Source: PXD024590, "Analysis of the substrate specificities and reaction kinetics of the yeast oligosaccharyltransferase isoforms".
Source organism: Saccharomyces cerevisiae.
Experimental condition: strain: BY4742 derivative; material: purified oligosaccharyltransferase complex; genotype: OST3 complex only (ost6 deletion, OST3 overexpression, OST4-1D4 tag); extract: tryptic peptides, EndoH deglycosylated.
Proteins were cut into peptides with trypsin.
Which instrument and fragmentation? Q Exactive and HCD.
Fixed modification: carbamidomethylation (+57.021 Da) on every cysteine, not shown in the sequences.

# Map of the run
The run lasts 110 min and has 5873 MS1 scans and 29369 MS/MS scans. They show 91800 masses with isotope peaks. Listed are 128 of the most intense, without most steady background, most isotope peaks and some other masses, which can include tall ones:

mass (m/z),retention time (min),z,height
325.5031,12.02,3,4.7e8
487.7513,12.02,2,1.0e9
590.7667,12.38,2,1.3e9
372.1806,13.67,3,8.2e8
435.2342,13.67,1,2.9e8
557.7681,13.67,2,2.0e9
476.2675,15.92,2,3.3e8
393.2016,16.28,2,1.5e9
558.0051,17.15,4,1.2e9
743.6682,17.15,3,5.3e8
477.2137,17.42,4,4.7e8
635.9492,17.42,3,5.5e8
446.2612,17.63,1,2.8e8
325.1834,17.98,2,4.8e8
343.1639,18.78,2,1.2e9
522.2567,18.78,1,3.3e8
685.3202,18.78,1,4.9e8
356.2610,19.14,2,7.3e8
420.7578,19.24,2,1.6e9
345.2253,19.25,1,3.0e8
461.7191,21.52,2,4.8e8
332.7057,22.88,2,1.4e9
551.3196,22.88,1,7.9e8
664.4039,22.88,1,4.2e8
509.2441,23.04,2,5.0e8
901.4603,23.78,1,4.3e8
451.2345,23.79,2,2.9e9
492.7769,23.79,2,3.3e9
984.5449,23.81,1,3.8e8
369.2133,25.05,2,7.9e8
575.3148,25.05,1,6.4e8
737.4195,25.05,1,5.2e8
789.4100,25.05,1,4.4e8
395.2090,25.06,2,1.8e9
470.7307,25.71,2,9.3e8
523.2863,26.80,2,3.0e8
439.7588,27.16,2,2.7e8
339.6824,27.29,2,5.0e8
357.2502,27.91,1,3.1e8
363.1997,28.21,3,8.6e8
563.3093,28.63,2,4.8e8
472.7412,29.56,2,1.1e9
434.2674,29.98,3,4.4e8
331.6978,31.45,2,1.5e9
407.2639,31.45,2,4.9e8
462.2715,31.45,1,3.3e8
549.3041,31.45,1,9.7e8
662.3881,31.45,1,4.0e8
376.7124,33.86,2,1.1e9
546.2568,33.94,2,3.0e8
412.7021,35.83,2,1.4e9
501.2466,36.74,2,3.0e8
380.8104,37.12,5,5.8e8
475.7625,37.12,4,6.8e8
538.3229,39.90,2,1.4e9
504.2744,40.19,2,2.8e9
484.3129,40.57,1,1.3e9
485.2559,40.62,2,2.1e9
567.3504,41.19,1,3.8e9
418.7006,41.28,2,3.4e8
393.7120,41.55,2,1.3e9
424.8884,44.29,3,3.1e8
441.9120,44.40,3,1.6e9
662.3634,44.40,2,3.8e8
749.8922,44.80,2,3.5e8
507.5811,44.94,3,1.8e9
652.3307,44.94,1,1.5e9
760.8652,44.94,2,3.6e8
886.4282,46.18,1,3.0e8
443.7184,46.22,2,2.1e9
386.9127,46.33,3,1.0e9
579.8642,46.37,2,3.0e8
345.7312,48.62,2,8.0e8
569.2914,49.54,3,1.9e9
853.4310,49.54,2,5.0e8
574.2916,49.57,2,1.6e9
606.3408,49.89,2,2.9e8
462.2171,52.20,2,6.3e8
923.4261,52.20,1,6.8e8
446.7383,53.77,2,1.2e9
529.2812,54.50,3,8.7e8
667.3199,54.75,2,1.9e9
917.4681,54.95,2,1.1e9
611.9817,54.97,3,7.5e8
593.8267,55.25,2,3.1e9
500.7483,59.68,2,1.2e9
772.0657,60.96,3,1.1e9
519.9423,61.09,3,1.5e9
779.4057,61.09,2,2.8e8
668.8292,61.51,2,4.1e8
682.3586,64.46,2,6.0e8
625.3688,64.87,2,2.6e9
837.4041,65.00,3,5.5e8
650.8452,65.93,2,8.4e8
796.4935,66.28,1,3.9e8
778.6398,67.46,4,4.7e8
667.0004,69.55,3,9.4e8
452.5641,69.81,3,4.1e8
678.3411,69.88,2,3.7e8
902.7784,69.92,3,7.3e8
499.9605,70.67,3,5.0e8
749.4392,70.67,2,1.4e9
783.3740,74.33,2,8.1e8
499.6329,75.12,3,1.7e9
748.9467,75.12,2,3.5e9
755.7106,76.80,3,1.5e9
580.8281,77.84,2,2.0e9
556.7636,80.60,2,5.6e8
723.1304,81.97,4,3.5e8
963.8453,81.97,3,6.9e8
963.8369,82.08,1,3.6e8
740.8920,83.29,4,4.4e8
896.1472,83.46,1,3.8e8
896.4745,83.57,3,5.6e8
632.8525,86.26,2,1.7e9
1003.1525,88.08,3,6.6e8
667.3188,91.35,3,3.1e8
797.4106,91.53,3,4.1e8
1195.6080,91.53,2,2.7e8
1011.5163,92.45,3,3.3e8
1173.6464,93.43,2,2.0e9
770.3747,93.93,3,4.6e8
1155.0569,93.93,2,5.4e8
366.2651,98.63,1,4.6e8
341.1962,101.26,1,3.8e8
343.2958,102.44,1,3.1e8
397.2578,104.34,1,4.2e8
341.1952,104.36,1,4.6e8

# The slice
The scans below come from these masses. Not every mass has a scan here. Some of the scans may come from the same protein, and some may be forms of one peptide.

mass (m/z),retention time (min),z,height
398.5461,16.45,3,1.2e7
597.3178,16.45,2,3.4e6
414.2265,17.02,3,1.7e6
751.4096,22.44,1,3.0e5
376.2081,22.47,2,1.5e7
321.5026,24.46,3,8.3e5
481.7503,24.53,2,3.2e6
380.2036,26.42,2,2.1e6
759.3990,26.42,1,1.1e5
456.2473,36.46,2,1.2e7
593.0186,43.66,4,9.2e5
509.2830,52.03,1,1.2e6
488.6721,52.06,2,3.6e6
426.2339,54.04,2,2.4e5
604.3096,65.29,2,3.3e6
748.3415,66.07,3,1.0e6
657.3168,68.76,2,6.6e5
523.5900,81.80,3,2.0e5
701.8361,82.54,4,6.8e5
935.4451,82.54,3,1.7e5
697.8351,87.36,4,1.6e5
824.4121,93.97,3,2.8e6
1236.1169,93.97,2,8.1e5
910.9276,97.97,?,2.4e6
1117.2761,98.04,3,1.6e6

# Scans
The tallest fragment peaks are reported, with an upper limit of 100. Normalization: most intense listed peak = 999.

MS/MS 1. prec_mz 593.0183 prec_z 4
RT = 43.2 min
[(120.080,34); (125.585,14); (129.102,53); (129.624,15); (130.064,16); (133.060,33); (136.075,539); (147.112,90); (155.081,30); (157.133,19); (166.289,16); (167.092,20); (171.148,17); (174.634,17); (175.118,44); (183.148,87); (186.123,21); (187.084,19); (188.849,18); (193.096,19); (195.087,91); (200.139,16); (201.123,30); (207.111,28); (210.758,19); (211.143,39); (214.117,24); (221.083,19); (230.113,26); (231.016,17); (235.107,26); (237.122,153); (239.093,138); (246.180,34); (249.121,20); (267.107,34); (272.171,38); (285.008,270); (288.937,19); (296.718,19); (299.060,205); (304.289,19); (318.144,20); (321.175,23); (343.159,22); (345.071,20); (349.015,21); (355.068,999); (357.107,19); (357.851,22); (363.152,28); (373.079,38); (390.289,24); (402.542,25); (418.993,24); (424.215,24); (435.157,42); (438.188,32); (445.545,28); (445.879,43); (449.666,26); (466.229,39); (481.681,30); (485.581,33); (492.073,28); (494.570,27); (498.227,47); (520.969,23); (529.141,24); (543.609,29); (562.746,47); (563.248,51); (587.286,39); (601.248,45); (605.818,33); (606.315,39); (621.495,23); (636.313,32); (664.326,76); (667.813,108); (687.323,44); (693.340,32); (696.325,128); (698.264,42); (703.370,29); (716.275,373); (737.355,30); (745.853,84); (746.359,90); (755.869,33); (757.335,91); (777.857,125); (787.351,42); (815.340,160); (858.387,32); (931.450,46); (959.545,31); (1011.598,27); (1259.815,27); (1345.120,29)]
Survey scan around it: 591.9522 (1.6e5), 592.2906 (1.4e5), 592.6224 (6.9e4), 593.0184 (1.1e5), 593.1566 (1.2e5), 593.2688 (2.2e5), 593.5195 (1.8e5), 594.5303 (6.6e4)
Fragment matches: 175.12 (y1 +R) | 272.17 (y2 +P) | 757.34 (y6) | 858.39 (y7 +T) | 498.23 (y8^2 +H) | 562.75 (y9^2 +E) | 667.81 (y11^2 +PI) | 445.55 (y11^3) | 696.33 (y12^2 +G) | 777.86 (y13^2 +Y) | 195.09 (b2 +HG) | 438.19 (b4 +WG) | 601.25 (b5 +Y) | 716.28 (b6 +D) | 815.34 (b7 +V) | 693.34 (y6-CH4SO) | 931.45 (y8-CH4SO) | 466.23 (y8-CH4SO^2) | 664.33 (y12-CH4SO^2) | 687.32 (y12-H2O^2) | 745.85 (y13-CH4SO^2) | 363.15 (b3-H2O) | 698.26 (b6-H2O) | 167.09 (a2) | 787.35 (a7) | 318.14 (YGP internal) | 136.08 (immonium Y) | 445.88 (y11^3+i) | 563.25 (y9^2+i) | 746.36 (y13-CH4SO^2+i)
Match: HGWGYDVYGPIEHTSHNM(ox)PR
Certainty: very high
Protein: Endoplasmic reticulum mannosyl-oligosaccharide 1,2-alpha-mannosidase (MNS1, P32906)

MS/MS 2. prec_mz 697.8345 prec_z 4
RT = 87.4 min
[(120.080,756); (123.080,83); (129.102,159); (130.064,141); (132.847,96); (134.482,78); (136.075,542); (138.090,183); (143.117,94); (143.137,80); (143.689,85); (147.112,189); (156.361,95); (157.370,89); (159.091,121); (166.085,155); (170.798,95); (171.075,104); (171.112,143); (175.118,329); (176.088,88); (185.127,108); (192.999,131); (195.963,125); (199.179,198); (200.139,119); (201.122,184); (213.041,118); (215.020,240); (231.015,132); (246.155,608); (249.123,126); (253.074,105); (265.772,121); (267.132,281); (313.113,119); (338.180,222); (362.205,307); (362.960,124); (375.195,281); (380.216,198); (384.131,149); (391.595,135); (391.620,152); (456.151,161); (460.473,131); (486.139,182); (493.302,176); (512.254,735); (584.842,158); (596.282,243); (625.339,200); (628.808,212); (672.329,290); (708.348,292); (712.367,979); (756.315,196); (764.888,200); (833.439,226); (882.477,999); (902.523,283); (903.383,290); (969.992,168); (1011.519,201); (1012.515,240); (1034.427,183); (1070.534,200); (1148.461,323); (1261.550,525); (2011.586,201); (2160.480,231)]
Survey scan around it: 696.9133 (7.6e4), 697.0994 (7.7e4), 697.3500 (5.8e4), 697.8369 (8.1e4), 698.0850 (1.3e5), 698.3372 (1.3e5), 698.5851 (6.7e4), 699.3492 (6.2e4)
Fragment matches: 175.12 (y1 +R) | 246.16 (y2 +A) | 375.20 (y3 +E) | 512.25 (y4 +H) | 625.34 (y5 +I) | 712.37 (y6 +S) | 882.48 (y8 +GL) | 1011.52 (y9 +E) | 628.81 (y12^2 +GST) | 672.33 (y13^2 +S) | 384.13 (b3 +MDH) | 596.28 (b5 +LV) | 756.32 (b6 +C) | 903.38 (b7 +F) | 1034.43 (b8 +M) | 1148.46 (b10 +GG) | 1261.55 (b11 +L) | 143.12 (GL-CO internal) | 171.11 (GL internal) | 185.13 (LA internal) | 201.12 (LS internal) | 338.18 (SIH internal) | 120.08 (immonium F) | 1012.52 (y9+i)
Match: MDHLVCFMGGLLASGSTEGLSIHEAR
Certainty: very high
Protein: Endoplasmic reticulum mannosyl-oligosaccharide 1,2-alpha-mannosidase (MNS1, P32906)

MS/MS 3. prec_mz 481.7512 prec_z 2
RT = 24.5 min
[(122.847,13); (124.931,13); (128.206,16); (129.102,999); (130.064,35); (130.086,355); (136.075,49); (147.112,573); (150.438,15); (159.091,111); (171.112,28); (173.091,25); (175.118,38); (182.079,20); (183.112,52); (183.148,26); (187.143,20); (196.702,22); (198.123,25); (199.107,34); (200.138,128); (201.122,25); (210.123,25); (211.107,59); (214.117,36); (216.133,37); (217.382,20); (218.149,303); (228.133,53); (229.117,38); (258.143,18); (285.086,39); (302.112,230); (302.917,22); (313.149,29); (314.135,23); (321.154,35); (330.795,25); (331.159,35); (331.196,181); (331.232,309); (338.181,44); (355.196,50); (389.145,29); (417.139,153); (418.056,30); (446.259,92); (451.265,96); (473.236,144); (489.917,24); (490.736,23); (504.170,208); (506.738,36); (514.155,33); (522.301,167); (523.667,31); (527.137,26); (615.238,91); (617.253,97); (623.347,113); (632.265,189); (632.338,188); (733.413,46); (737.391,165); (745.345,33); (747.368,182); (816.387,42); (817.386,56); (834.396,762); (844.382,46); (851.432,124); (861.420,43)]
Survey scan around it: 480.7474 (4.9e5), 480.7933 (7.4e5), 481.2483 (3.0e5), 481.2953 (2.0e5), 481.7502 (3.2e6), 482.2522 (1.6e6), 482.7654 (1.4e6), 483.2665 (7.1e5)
Fragment matches: 147.11 (y1 +K) | 218.15 (y2 +A) | 331.23 (y3 +L) | 446.26 (y4 +D) | 632.34 (y5 +W) | 747.37 (y6 +D) | 834.40 (y7 +S) | 216.13 (b2 +KS) | 331.16 (b3 +D) | 632.27 (b5 +WD) | 745.35 (b6 +L) | 816.39 (b7 +A) | 129.10 (y1-H2O) | 130.09 (y1-NH3) | 200.14 (y2-H2O) | 201.12 (y2-NH3) | 198.12 (b2-H2O) | 199.11 (b2-NH3) | 313.15 (b3-H2O) | 314.14 (b3-NH3) | 615.24 (b5-NH3) | 473.24 (precursor-NH3^2) | 229.12 (DL internal) | 302.11 (DW internal) | 389.15 (SDW internal) | 417.14 (DWD internal) | 504.17 (SDWD internal) | 159.09 (immonium W)
Match: KSDWDLAK
Certainty: very high
Protein: Endoplasmic reticulum mannosyl-oligosaccharide 1,2-alpha-mannosidase (MNS1, P32906)

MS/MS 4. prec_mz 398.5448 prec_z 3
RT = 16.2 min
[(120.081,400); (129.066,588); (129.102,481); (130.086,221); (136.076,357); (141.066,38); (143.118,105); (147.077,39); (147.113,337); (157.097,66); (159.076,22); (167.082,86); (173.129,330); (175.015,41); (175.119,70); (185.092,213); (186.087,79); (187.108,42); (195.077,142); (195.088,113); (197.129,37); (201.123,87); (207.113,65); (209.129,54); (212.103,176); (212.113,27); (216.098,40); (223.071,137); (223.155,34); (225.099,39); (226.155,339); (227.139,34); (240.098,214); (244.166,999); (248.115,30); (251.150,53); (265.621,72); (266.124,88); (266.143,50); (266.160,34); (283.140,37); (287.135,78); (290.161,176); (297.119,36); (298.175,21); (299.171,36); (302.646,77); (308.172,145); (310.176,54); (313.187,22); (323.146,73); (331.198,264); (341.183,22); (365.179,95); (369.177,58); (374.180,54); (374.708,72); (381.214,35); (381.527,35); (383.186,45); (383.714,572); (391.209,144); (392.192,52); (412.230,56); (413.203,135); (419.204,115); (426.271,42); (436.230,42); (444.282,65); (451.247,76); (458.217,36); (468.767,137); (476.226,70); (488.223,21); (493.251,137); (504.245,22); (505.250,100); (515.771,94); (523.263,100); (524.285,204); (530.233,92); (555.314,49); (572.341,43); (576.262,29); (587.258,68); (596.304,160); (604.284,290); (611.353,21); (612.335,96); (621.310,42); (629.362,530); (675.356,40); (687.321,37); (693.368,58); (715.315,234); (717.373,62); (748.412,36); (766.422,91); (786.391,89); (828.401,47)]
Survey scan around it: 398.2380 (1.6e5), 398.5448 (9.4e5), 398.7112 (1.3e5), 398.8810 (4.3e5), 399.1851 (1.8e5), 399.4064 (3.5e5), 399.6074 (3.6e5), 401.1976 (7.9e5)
Fragment matches: 147.11 (y1 +K) | 244.17 (y2 +P) | 331.20 (y3 +S) | 444.28 (y4 +L) | 572.34 (y5 +Q) | 629.36 (y6 +G) | 766.42 (y7 +H) | 383.71 (y7^2) | 468.77 (y9^2 +GL) | 283.14 (b5^2) | 129.10 (y1-H2O) | 130.09 (y1-NH3) | 226.16 (y2-H2O) | 227.14 (y2-NH3) | 313.19 (y3-H2O) | 157.10 (y3-H2O^2) | 426.27 (y4-H2O) | 555.31 (y5-NH3) | 611.35 (y6-H2O) | 612.34 (y6-NH3) | 748.41 (y7-H2O) | 374.71 (y7-H2O^2) | 524.29 (y10-NH3^2) | 240.10 (b2-H2O) | 297.12 (b3-H2O) | 604.28 (b6-H2O) | 302.65 (b6-H2O^2) | 287.14 (a3) | 298.18 (LSP internal) | 299.17 (QGL internal) | 308.17 (GLH internal) | 323.15 (HGQ internal) | 436.23 (QGLH internal)
Match: EQGLHGQLSPK
Certainty: high
Protein: Endoplasmic reticulum mannosyl-oligosaccharide 1,2-alpha-mannosidase (MNS1, P32906)

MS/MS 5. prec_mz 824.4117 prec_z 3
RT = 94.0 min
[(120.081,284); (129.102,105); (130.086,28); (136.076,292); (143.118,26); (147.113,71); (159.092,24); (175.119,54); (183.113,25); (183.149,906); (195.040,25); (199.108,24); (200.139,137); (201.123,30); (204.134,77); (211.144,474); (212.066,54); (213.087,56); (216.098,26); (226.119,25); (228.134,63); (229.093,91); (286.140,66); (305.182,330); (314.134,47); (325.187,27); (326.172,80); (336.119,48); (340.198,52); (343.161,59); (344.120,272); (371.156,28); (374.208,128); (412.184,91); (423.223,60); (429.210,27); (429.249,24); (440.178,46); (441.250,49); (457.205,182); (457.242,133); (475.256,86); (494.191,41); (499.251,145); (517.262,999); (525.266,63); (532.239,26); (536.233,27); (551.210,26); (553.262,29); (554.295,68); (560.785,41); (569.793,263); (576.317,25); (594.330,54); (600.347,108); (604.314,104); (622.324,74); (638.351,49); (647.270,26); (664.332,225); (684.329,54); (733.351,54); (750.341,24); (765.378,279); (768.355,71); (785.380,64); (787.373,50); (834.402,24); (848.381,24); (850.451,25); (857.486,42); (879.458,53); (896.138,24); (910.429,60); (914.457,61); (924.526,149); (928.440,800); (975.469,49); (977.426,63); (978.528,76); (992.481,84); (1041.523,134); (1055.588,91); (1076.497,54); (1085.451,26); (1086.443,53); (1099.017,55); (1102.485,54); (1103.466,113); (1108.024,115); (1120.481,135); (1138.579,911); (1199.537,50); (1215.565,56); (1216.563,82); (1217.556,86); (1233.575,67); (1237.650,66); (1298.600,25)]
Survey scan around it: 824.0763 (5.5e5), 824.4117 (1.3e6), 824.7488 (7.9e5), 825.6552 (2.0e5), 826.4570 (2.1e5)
Fragment matches: 147.11 (y1 +K) | 204.13 (y2 +G) | 305.18 (y3 +T) | 517.26 (y5 +PD) | 664.33 (y6 +F) | 765.38 (y7 +T) | 928.44 (y8 +Y) | 1041.52 (y9 +I) | 1138.58 (y10 +P) | 569.79 (y10^2) | 1237.65 (y11 +V) | 229.09 (b2 +NN) | 344.12 (b3 +D) | 457.21 (b4 +L) | 684.33 (b6 +LN) | 785.38 (b7 +T) | 1120.48 (b10 +YDG) | 1233.58 (b11 +L) | 129.10 (y1-H2O) | 130.09 (y1-NH3) | 499.25 (y5-H2O) | 910.43 (y8-H2O) | 560.79 (y10-H2O^2) | 212.07 (b2-NH3) | 440.18 (b4-NH3) | 553.26 (b5-NH3) | 768.36 (b7-NH3) | 1102.49 (b10-H2O) | 1103.47 (b10-NH3) | 1215.57 (b11-H2O) | 429.21 (a4) | 183.15 (PI-CO internal) | 200.14 (LN-CO internal) | 211.14 (PI internal) | 213.09 (PD internal) | 216.10 (NT internal) | 228.13 (LN internal) | 286.14 (DGL internal) | 314.13 (PDT internal) | 336.12 (YDG internal) | 343.16 (NDL internal) | 371.16 (PDTG internal) | 374.21 (PIY internal) | 412.18 (YTF internal) | 475.26 (PIYT internal) | 494.19 (NTYD internal) | 622.32 (PIYTF internal) | 120.08 (immonium F) | 136.08 (immonium Y) | 1216.56 (b11-H2O+i) | 1217.56 (b11-H2O+2i)
Match: NNDLLNTYDGLVPIYTFPDTGK at M+1
Certainty: very high
Protein: Endoplasmic reticulum mannosyl-oligosaccharide 1,2-alpha-mannosidase (MNS1, P32906)

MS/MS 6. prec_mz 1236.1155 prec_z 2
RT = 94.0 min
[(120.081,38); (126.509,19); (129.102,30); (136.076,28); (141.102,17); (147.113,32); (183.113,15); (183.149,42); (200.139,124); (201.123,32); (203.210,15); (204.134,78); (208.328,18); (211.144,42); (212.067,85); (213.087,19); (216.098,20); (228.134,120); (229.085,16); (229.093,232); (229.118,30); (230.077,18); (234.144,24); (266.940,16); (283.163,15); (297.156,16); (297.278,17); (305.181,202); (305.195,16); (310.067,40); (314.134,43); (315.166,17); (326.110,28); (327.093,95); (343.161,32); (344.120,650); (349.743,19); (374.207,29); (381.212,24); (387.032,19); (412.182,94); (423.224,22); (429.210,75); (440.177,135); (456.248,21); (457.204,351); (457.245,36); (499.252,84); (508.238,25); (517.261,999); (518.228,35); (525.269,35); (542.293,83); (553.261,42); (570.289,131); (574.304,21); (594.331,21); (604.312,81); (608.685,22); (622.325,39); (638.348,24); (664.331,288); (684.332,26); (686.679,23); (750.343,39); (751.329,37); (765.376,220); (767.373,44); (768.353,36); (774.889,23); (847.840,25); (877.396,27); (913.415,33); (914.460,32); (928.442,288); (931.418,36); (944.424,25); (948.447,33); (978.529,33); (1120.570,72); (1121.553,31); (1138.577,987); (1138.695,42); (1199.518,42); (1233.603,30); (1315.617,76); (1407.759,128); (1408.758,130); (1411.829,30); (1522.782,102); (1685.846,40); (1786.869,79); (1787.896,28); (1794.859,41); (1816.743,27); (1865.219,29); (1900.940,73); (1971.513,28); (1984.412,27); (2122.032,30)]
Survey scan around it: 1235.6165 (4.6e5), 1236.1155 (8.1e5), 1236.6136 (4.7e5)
Fragment matches: 147.11 (y1 +K) | 204.13 (y2 +G) | 305.18 (y3 +T) | 517.26 (y5 +PD) | 664.33 (y6 +F) | 765.38 (y7 +T) | 928.44 (y8 +Y) | 1138.58 (y10 +PI) | 1407.76 (y13 +GLV) | 1522.78 (y14 +D) | 1685.85 (y15 +Y) | 1900.94 (y17 +NT) | 229.09 (b2 +NN) | 344.12 (b3 +D) | 457.20 (b4 +L) | 570.29 (b5 +L) | 684.33 (b6 +N) | 948.45 (b8 +TY) | 129.10 (y1-H2O) | 499.25 (y5-H2O) | 1120.57 (y10-H2O) | 212.07 (b2-NH3) | 326.11 (b3-H2O) | 327.09 (b3-NH3) | 440.18 (b4-NH3) | 553.26 (b5-NH3) | 767.37 (b7-H2O) | 768.35 (b7-NH3) | 931.42 (b8-NH3) | 1315.62 (b12-NH3) | 429.21 (a4) | 542.29 (a5) | 183.15 (PI-CO internal) | 200.14 (LN-CO internal) | 201.12 (DL-CO internal) | 211.14 (PI internal) | 213.09 (PD internal) | 216.10 (NT internal) | 228.13 (LN internal) | 229.12 (DL internal) | 230.08 (ND internal) | 314.13 (PDT internal) | 343.16 (NDL internal) | 374.21 (PIY internal) | 456.25 (NDLL internal) | 525.27 (IYTF internal) | 622.33 (PIYTF internal) | 120.08 (immonium F) | 136.08 (immonium Y) | 1408.76 (y13+i)
Match: NNDLLNTYDGLVPIYTFPDTGK at M+1
Certainty: very high
Protein: Endoplasmic reticulum mannosyl-oligosaccharide 1,2-alpha-mannosidase (MNS1, P32906)

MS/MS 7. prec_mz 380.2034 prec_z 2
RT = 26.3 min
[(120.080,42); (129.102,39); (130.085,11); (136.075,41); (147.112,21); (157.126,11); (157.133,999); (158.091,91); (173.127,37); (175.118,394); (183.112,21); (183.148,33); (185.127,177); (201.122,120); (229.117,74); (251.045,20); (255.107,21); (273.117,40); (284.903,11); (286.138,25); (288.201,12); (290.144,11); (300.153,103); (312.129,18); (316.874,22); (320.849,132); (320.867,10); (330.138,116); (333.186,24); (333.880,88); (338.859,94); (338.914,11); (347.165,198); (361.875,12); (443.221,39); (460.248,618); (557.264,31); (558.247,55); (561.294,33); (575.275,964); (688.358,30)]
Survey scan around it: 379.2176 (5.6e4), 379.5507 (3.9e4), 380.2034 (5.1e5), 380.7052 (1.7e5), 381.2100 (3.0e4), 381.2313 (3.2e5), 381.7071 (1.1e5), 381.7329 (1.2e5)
Fragment matches: 175.12 (y1 +R) | 290.14 (y2 +D) | 347.17 (y3 +G) | 460.25 (y4 +L) | 575.28 (y5 +D) | 688.36 (y6 +I) | 185.13 (b2 +AI) | 300.15 (b3 +D) | 158.09 (y1-NH3) | 273.12 (y2-NH3) | 330.14 (y3-NH3) | 443.22 (y4-NH3) | 557.26 (y5-H2O) | 558.25 (y5-NH3) | 157.13 (a2) | 201.12 (ID-CO internal) | 229.12 (ID internal) | 286.14 (DLG internal)
Match: AIDLGDR
Certainty: very high
Protein: Endoplasmic reticulum mannosyl-oligosaccharide 1,2-alpha-mannosidase (MNS1, P32906)

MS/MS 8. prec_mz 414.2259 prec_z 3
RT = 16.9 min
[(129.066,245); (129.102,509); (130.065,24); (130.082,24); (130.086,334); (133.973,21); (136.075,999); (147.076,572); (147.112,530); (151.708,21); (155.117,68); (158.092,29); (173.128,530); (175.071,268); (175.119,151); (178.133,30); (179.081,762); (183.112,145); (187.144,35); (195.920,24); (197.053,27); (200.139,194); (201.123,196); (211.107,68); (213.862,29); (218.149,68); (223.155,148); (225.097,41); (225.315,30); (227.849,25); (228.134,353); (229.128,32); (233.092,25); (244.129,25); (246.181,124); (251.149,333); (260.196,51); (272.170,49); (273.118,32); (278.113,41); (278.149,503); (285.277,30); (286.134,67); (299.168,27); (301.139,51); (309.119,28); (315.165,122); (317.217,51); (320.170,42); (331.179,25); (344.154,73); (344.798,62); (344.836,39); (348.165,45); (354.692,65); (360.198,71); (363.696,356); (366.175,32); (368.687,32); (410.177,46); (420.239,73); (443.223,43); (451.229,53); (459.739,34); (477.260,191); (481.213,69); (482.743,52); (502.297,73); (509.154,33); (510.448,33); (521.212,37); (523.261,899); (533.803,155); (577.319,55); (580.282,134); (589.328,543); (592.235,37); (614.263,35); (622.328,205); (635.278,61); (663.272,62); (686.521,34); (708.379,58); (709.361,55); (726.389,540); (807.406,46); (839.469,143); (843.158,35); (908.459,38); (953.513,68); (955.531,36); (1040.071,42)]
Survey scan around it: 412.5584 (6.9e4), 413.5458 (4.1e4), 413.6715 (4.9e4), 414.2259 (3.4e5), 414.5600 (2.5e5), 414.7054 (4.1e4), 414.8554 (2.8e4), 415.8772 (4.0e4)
Fragment matches: 147.11 (y1 +K) | 246.18 (y2 +V) | 317.22 (y3 +A) | 502.30 (y5 +GQ) | 589.33 (y6 +S) | 726.39 (y7 +H) | 363.70 (y7^2) | 839.47 (y8 +L) | 420.24 (y8^2) | 953.51 (y9 +N) | 477.26 (y9^2) | 533.80 (y10^2 +I) | 577.32 (y11^2 +S) | 175.07 (b2 +SS) | 129.10 (y1-H2O) | 130.09 (y1-NH3) | 708.38 (y7-H2O) | 709.36 (y7-NH3) | 354.69 (y7-H2O^2) | 147.08 (a2) | 273.12 (SGQ internal) | 299.17 (QAV internal) | 315.17 (SIN internal) | 344.15 (SGQA internal) | 410.18 (HSGQ internal)
Match: SSINLHSGQAVK
Certainty: very high
Protein: Endoplasmic reticulum mannosyl-oligosaccharide 1,2-alpha-mannosidase (MNS1, P32906)

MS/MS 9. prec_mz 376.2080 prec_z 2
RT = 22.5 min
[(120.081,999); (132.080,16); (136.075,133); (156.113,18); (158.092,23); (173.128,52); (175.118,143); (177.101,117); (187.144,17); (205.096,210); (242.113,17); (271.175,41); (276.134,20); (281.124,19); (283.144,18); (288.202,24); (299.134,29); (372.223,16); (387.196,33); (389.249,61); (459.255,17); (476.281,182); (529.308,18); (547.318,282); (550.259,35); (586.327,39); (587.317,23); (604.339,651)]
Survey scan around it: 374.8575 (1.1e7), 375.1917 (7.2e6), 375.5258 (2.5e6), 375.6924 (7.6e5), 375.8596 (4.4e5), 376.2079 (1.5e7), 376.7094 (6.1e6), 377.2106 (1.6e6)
Fragment matches: 175.12 (y1 +R) | 288.20 (y2 +I) | 389.25 (y3 +T) | 476.28 (y4 +S) | 547.32 (y5 +A) | 604.34 (y6 +G) | 205.10 (b2 +FG) | 276.13 (b3 +A) | 158.09 (y1-NH3) | 271.18 (y2-NH3) | 372.22 (y3-NH3) | 459.26 (y4-NH3) | 529.31 (y5-H2O) | 586.33 (y6-H2O) | 587.32 (y6-NH3) | 177.10 (a2) | 120.08 (immonium F)
Match: FGASTIR
Certainty: very high
Protein: Endoplasmic reticulum mannosyl-oligosaccharide 1,2-alpha-mannosidase (MNS1, P32906)

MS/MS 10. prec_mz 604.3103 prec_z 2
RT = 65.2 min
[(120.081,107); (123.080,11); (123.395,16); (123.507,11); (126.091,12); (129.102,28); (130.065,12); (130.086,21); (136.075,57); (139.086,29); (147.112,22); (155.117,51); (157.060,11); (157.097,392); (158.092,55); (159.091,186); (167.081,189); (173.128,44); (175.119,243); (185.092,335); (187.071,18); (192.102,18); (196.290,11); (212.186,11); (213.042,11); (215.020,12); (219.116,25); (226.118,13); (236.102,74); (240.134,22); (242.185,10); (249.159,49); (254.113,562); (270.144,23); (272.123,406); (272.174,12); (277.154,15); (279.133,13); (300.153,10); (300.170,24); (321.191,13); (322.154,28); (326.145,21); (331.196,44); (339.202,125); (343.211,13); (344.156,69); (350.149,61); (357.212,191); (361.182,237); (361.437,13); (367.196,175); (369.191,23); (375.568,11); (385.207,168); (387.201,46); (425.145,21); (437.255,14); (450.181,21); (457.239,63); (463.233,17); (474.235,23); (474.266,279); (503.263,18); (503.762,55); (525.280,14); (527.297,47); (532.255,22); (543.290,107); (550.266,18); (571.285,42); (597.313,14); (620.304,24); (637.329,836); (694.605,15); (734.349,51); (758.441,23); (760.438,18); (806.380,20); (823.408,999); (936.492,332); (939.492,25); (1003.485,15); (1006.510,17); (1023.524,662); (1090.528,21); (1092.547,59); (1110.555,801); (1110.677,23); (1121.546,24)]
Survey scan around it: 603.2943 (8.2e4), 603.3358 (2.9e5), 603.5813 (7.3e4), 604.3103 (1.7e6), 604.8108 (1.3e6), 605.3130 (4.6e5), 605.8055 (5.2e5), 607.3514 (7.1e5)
Fragment matches: 175.12 (y1 +R) | 361.18 (y3 +GE) | 474.27 (y4 +I) | 637.33 (y5 +Y) | 823.41 (y6 +W) | 936.49 (y7 +L) | 1023.52 (y8 +S) | 1110.56 (y9 +S) | 185.09 (b2 +PS) | 272.12 (b3 +S) | 385.21 (b4 +L) | 571.29 (b5 +W) | 734.35 (b6 +Y) | 158.09 (y1-NH3) | 344.16 (y3-NH3) | 457.24 (y4-NH3) | 620.30 (y5-NH3) | 806.38 (y6-NH3) | 503.26 (y8-H2O^2) | 1092.55 (y9-H2O) | 167.08 (b2-H2O) | 254.11 (b3-H2O) | 367.20 (b4-H2O) | 157.10 (a2) | 357.21 (a4) | 543.29 (a5) | 187.07 (GE internal) | 249.16 (YI-CO internal) | 272.17 (LW-CO internal) | 277.15 (YI internal) | 300.15 (IGE internal) | 300.17 (LW internal) | 322.15 (WY-CO internal) | 350.15 (WY internal) | 369.19 (SLW-H2O internal) | 387.20 (SLW internal) | 463.23 (LWY internal) | 474.24 (SSLW internal) | 550.27 (SLWY internal) | 136.08 (immonium Y) | 159.09 (immonium W)
Match: PSSLWYIGER
Certainty: very high
Protein: Endoplasmic reticulum mannosyl-oligosaccharide 1,2-alpha-mannosidase (MNS1, P32906)

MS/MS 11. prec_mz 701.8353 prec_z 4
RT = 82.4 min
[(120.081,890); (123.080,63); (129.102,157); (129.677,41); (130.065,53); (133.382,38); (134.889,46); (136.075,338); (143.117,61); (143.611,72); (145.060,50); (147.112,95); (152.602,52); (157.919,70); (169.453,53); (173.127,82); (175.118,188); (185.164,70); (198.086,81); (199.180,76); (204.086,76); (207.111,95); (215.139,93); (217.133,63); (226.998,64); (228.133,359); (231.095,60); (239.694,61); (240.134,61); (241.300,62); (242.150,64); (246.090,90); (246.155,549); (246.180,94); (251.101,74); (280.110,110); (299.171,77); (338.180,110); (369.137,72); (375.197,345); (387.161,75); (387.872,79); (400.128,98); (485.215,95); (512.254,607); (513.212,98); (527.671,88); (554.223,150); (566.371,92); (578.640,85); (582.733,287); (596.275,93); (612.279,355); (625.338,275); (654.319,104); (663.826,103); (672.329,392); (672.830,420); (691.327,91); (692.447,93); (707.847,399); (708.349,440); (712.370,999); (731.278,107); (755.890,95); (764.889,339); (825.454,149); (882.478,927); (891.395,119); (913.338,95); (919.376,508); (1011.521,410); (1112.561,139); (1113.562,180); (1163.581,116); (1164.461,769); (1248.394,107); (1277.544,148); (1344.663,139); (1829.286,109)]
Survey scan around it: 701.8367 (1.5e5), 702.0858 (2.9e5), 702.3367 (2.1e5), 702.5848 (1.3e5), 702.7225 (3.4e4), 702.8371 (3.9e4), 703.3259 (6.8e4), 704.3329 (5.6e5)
Compared with scan 2, this peptide measures about 16.00 Da heavier. Recurring here: scan 2's y2, y3, y4, y5, y6, y8, y9 and y13^2. Moved by the same mass: scan 2's b3 to 400.13, b5 to 612.28, b7 to 919.38, b10 to 1164.46, b11 to 1277.54.
Fragment matches: 175.12 (y1 +R) | 246.16 (y2 +A) | 375.20 (y3 +E) | 512.25 (y4 +H) | 625.34 (y5 +I) | 712.37 (y6 +S) | 825.45 (y7 +L) | 882.48 (y8 +G) | 1011.52 (y9 +E) | 1112.56 (y10 +T) | 672.33 (y13^2 +SGS) | 707.85 (y14^2 +A) | 400.13 (b3 +M(ox)DH) | 513.21 (b4 +L) | 612.28 (b5 +V) | 919.38 (b7 +CF) | 554.22 (b9^2 +MG) | 1164.46 (b10 +G) | 582.73 (b10^2) | 1277.54 (b11 +L) | 485.22 (a4) | 145.06 (SG internal) | 228.13 (GGL internal) | 231.10 (TE internal) | 246.09 (MGG internal) | 338.18 (SIH internal) | 120.08 (immonium F) | 672.83 (y13^2+i) | 708.35 (y14^2+i) | 1113.56 (y10+i)
Match: M(ox)DHLVCFMGGLLASGSTEGLSIHEAR
Certainty: very high
Protein: Endoplasmic reticulum mannosyl-oligosaccharide 1,2-alpha-mannosidase (MNS1, P32906)

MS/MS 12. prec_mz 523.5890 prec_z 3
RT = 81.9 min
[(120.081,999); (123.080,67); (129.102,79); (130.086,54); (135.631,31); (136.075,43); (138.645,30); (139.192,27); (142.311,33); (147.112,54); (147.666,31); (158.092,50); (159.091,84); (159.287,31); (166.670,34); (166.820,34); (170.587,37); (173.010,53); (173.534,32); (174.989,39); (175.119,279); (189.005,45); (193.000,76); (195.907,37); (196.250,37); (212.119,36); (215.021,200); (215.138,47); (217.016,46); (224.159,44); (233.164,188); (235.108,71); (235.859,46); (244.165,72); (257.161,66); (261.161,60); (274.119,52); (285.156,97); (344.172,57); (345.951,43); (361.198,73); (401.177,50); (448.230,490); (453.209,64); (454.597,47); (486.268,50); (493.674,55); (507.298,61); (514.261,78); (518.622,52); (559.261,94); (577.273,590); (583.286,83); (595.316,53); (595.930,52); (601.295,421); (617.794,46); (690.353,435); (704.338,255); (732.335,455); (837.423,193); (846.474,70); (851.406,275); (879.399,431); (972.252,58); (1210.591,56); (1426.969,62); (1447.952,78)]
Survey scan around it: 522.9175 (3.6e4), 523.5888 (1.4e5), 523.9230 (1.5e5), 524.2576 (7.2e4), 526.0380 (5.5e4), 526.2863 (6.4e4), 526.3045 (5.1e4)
Fragment matches: 175.12 (y1 +R) | 361.20 (y2 +W) | 448.23 (y3 +S) | 577.27 (y4 +E) | 690.35 (y5 +L) | 837.42 (y6 +F) | 514.26 (b4) | 601.30 (b5 +S) | 732.34 (b6 +M) | 879.40 (b7 +F) | 158.09 (y1-NH3) | 344.17 (y2-NH3) | 559.26 (y4-H2O) | 583.29 (b5-H2O) | 486.27 (a4) | 704.34 (a6) | 851.41 (a7) | 233.16 (FL-CO internal) | 261.16 (FL internal) | 274.12 (SW internal) | 120.08 (immonium F) | 159.09 (immonium W)
Match: DRIESMFLESWR
Certainty: very high
Protein: Endoplasmic reticulum mannosyl-oligosaccharide 1,2-alpha-mannosidase (MNS1, P32906)

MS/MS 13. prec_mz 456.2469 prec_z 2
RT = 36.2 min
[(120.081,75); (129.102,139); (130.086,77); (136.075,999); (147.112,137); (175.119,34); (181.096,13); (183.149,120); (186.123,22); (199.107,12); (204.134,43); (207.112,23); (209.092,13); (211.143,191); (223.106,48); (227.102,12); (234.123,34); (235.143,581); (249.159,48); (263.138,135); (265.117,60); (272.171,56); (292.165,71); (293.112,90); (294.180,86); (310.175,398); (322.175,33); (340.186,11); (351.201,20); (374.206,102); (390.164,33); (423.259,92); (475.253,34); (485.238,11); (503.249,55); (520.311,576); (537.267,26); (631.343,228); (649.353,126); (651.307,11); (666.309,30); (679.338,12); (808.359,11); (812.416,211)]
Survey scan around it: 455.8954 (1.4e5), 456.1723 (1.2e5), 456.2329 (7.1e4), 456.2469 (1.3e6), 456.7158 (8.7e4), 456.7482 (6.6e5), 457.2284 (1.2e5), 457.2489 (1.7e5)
Fragment matches: 147.11 (y1 +K) | 310.18 (y2 +Y) | 423.26 (y3 +L) | 520.31 (y4 +P) | 649.35 (y5 +E) | 812.42 (y6 +Y) | 263.14 (b2 +VY) | 129.10 (y1-H2O) | 130.09 (y1-NH3) | 292.17 (y2-H2O) | 631.34 (y5-H2O) | 235.14 (a2) | 183.15 (PL-CO internal) | 199.11 (EP-CO internal) | 209.09 (EP-H2O internal) | 211.14 (PL internal) | 227.10 (EP internal) | 265.12 (YE-CO internal) | 293.11 (YE internal) | 322.18 (EPL-H2O internal) | 340.19 (EPL internal) | 374.21 (PLY internal) | 390.16 (YEP internal) | 503.25 (YEPL internal) | 136.08 (immonium Y)
Match: VYEPLYK
Certainty: very high
Protein: Endoplasmic reticulum mannosyl-oligosaccharide 1,2-alpha-mannosidase (MNS1, P32906)

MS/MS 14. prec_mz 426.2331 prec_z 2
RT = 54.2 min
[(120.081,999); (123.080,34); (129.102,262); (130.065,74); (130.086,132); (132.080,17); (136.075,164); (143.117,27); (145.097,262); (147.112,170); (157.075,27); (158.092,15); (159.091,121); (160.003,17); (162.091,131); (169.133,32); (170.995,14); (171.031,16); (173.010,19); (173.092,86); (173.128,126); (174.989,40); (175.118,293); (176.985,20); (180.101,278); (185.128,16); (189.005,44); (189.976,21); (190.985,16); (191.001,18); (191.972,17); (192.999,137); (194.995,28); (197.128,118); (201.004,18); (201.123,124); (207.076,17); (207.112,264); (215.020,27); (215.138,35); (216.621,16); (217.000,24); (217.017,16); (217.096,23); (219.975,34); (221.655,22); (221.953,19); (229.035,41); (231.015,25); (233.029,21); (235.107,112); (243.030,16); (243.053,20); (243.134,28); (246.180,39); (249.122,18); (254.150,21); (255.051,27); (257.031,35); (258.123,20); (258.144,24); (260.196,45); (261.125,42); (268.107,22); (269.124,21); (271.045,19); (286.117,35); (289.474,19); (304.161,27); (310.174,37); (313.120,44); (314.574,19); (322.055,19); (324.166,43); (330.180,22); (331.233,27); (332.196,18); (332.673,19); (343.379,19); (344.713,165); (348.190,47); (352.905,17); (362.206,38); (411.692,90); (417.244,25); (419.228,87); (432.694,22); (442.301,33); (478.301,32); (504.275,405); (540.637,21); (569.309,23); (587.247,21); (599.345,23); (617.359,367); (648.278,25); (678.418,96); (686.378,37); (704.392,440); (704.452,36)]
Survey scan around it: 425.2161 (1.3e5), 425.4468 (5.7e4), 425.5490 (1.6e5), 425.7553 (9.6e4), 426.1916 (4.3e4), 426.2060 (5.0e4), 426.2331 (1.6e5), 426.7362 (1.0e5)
Fragment matches: 175.12 (y1 +R) | 304.16 (y2 +E) | 417.24 (y3 +L) | 504.28 (y4 +S) | 617.36 (y5 +L) | 704.39 (y6 +S) | 235.11 (b2 +FS) | 348.19 (b3 +L) | 158.09 (y1-NH3) | 599.35 (y5-H2O) | 686.38 (y6-H2O) | 217.10 (b2-H2O) | 330.18 (b3-H2O) | 207.11 (a2) | 173.13 (SL-CO internal) | 201.12 (SL internal) | 215.14 (LE-CO internal) | 243.13 (LE internal) | 120.08 (immonium F)
Match: FSLSLER
Certainty: very high
Protein: Endoplasmic reticulum mannosyl-oligosaccharide 1,2-alpha-mannosidase (MNS1, P32906)

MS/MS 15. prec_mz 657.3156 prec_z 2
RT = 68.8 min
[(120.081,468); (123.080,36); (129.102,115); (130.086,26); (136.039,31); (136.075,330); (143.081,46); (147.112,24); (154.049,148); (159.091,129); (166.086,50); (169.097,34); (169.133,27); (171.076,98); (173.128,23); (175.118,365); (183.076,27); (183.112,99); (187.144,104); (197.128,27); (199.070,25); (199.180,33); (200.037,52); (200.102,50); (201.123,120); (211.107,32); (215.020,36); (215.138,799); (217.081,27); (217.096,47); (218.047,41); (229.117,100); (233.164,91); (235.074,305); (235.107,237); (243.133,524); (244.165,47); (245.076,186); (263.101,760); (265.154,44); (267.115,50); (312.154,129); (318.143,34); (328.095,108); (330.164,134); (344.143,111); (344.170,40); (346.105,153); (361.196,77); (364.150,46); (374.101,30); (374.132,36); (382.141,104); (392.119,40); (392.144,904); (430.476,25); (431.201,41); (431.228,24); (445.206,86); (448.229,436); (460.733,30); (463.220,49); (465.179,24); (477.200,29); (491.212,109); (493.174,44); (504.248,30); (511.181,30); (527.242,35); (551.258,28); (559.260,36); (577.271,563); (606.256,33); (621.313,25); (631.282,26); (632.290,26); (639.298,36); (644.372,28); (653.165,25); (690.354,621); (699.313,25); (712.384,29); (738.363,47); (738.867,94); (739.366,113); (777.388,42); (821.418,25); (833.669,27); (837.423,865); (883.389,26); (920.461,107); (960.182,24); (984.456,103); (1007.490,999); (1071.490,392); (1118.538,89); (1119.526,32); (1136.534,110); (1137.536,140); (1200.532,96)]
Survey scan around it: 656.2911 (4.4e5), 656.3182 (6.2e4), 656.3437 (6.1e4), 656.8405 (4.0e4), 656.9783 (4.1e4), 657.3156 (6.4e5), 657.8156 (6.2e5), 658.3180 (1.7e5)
Relative to scan 12, this peptide measures about 255.13 Da lighter. Shared peaks include that scan's y1, y2, y3, y4, y5 and y6. Shifted by that mass: scan 12's b6 to 477.20 (b4 here).
Fragment matches: 175.12 (y1 +R) | 361.20 (y2 +W) | 448.23 (y3 +S) | 577.27 (y4 +E) | 690.35 (y5 +L) | 837.42 (y6 +F) | 984.46 (y7 +M(ox)) | 1071.49 (y8 +S) | 1200.53 (y9 +E) | 243.13 (b2 +IE) | 330.16 (b3 +S) | 477.20 (b4 +M(ox)) | 344.17 (y2-NH3) | 431.20 (y3-NH3) | 559.26 (y4-H2O) | 920.46 (y7-CH4SO) | 1007.49 (y8-CH4SO) | 527.24 (y8-H2O^2) | 1136.53 (y9-CH4SO) | 312.15 (b3-H2O) | 606.26 (b5-H2O) | 215.14 (a2) | 199.07 (ES-H2O internal) | 217.08 (ES internal) | 235.07 (SM(ox) internal) | 382.14 (SM(ox)F internal) | 511.18 (ESM(ox)F internal) | 120.08 (immonium F) | 159.09 (immonium W) | 1137.54 (y9-CH4SO+i)
Match: IESM(ox)FLESWR
Certainty: very high
Protein: Endoplasmic reticulum mannosyl-oligosaccharide 1,2-alpha-mannosidase (MNS1, P32906)

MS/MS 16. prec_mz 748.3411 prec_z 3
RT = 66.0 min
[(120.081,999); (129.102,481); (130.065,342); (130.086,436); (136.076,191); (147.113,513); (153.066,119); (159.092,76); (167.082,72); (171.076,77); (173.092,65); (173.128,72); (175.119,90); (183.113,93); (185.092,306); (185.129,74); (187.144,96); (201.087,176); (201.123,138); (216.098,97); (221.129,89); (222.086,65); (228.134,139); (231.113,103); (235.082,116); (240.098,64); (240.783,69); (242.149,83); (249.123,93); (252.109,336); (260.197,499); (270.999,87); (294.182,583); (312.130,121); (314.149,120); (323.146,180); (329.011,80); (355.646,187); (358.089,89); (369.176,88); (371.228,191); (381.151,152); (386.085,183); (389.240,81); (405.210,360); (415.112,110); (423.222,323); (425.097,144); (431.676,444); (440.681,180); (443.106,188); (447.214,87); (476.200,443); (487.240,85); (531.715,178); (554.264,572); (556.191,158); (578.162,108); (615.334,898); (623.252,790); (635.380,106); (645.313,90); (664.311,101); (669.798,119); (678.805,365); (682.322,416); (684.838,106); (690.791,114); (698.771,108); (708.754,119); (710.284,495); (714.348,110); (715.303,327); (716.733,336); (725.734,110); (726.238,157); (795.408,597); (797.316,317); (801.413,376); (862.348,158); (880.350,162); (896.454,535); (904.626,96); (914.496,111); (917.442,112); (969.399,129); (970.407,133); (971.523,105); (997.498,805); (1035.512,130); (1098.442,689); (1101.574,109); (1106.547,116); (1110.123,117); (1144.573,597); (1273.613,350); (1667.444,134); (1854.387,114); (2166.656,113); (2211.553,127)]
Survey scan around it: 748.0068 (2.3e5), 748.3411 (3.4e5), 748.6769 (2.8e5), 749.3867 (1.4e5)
Fragment matches: 147.11 (y1 +K) | 294.18 (y2 +F) | 423.22 (y3 +E) | 554.26 (y4 +M) | 682.32 (y5 +Q) | 795.41 (y6 +L) | 896.45 (y7 +T) | 997.50 (y8 +T) | 1144.57 (y9 +F) | 1273.61 (y10 +E) | 252.11 (b2 +NH) | 323.15 (b3 +A) | 623.25 (b7) | 312.13 (b7^2) | 710.28 (b8 +S) | 355.65 (b8^2) | 797.32 (b9 +S) | 969.40 (b11 +TA) | 1098.44 (b12 +E) | 129.10 (y1-H2O) | 130.09 (y1-NH3) | 405.21 (y3-H2O) | 664.31 (y5-H2O) | 714.35 (y12-H2O^2) | 235.08 (b2-NH3) | 880.35 (b10-H2O) | 440.68 (b10-H2O^2) | 476.20 (b11-H2O^2) | 715.30 (b15-H2O^2) | 173.09 (TA internal) | 201.09 (AE internal) | 216.10 (GAS internal) | 221.13 (FT-CO internal) | 231.11 (FT-H2O internal) | 242.15 (LQ internal) | 249.12 (FT internal) | 381.15 (HADG internal) | 120.08 (immonium F) | 970.41 (b11+i)
Match: NHADGGASSTAEFTTLQMEFK at M+1
Certainty: very high
Protein: Endoplasmic reticulum mannosyl-oligosaccharide 1,2-alpha-mannosidase (MNS1, P32906)

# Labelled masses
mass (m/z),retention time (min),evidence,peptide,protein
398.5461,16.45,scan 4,EQGLHGQLSPK,MNS1
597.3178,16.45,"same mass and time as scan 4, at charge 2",EQGLHGQLSPK,MNS1
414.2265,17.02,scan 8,SSINLHSGQAVK,MNS1
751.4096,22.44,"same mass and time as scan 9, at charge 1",FGASTIR,MNS1
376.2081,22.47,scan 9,FGASTIR,MNS1
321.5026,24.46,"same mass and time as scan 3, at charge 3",KSDWDLAK,MNS1
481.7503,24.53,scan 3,KSDWDLAK,MNS1
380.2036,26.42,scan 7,AIDLGDR,MNS1
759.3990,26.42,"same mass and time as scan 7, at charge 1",AIDLGDR,MNS1
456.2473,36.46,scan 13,VYEPLYK,MNS1
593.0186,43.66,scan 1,HGWGYDVYGPIEHTSHNM(ox)PR,MNS1
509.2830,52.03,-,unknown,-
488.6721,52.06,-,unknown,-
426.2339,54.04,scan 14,FSLSLER,MNS1
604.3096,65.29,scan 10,PSSLWYIGER,MNS1
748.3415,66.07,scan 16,NHADGGASSTAEFTTLQMEFK at M+1,MNS1
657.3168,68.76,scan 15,IESM(ox)FLESWR,MNS1
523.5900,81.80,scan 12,DRIESMFLESWR,MNS1
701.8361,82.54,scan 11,M(ox)DHLVCFMGGLLASGSTEGLSIHEAR,MNS1
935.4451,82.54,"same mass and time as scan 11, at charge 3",M(ox)DHLVCFMGGLLASGSTEGLSIHEAR,MNS1
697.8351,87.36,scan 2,MDHLVCFMGGLLASGSTEGLSIHEAR,MNS1
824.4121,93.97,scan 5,NNDLLNTYDGLVPIYTFPDTGK at M+1,MNS1
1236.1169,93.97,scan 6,NNDLLNTYDGLVPIYTFPDTGK at M+1,MNS1
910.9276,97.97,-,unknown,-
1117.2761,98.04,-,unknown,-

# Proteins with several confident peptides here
- Scans 1, 2, 3, 4, 5, 6, 7, 8, 9, 10, 11, 12, 13, 14, 15 and 16: 14 peptides of Endoplasmic reticulum mannosyl-oligosaccharide 1,2-alpha-mannosidase (MNS1, P32906). These scans cover residues 40-51, 56-75, 163-169, 184-216, 234-269, 314-360 and 365-379 of its 549 residues.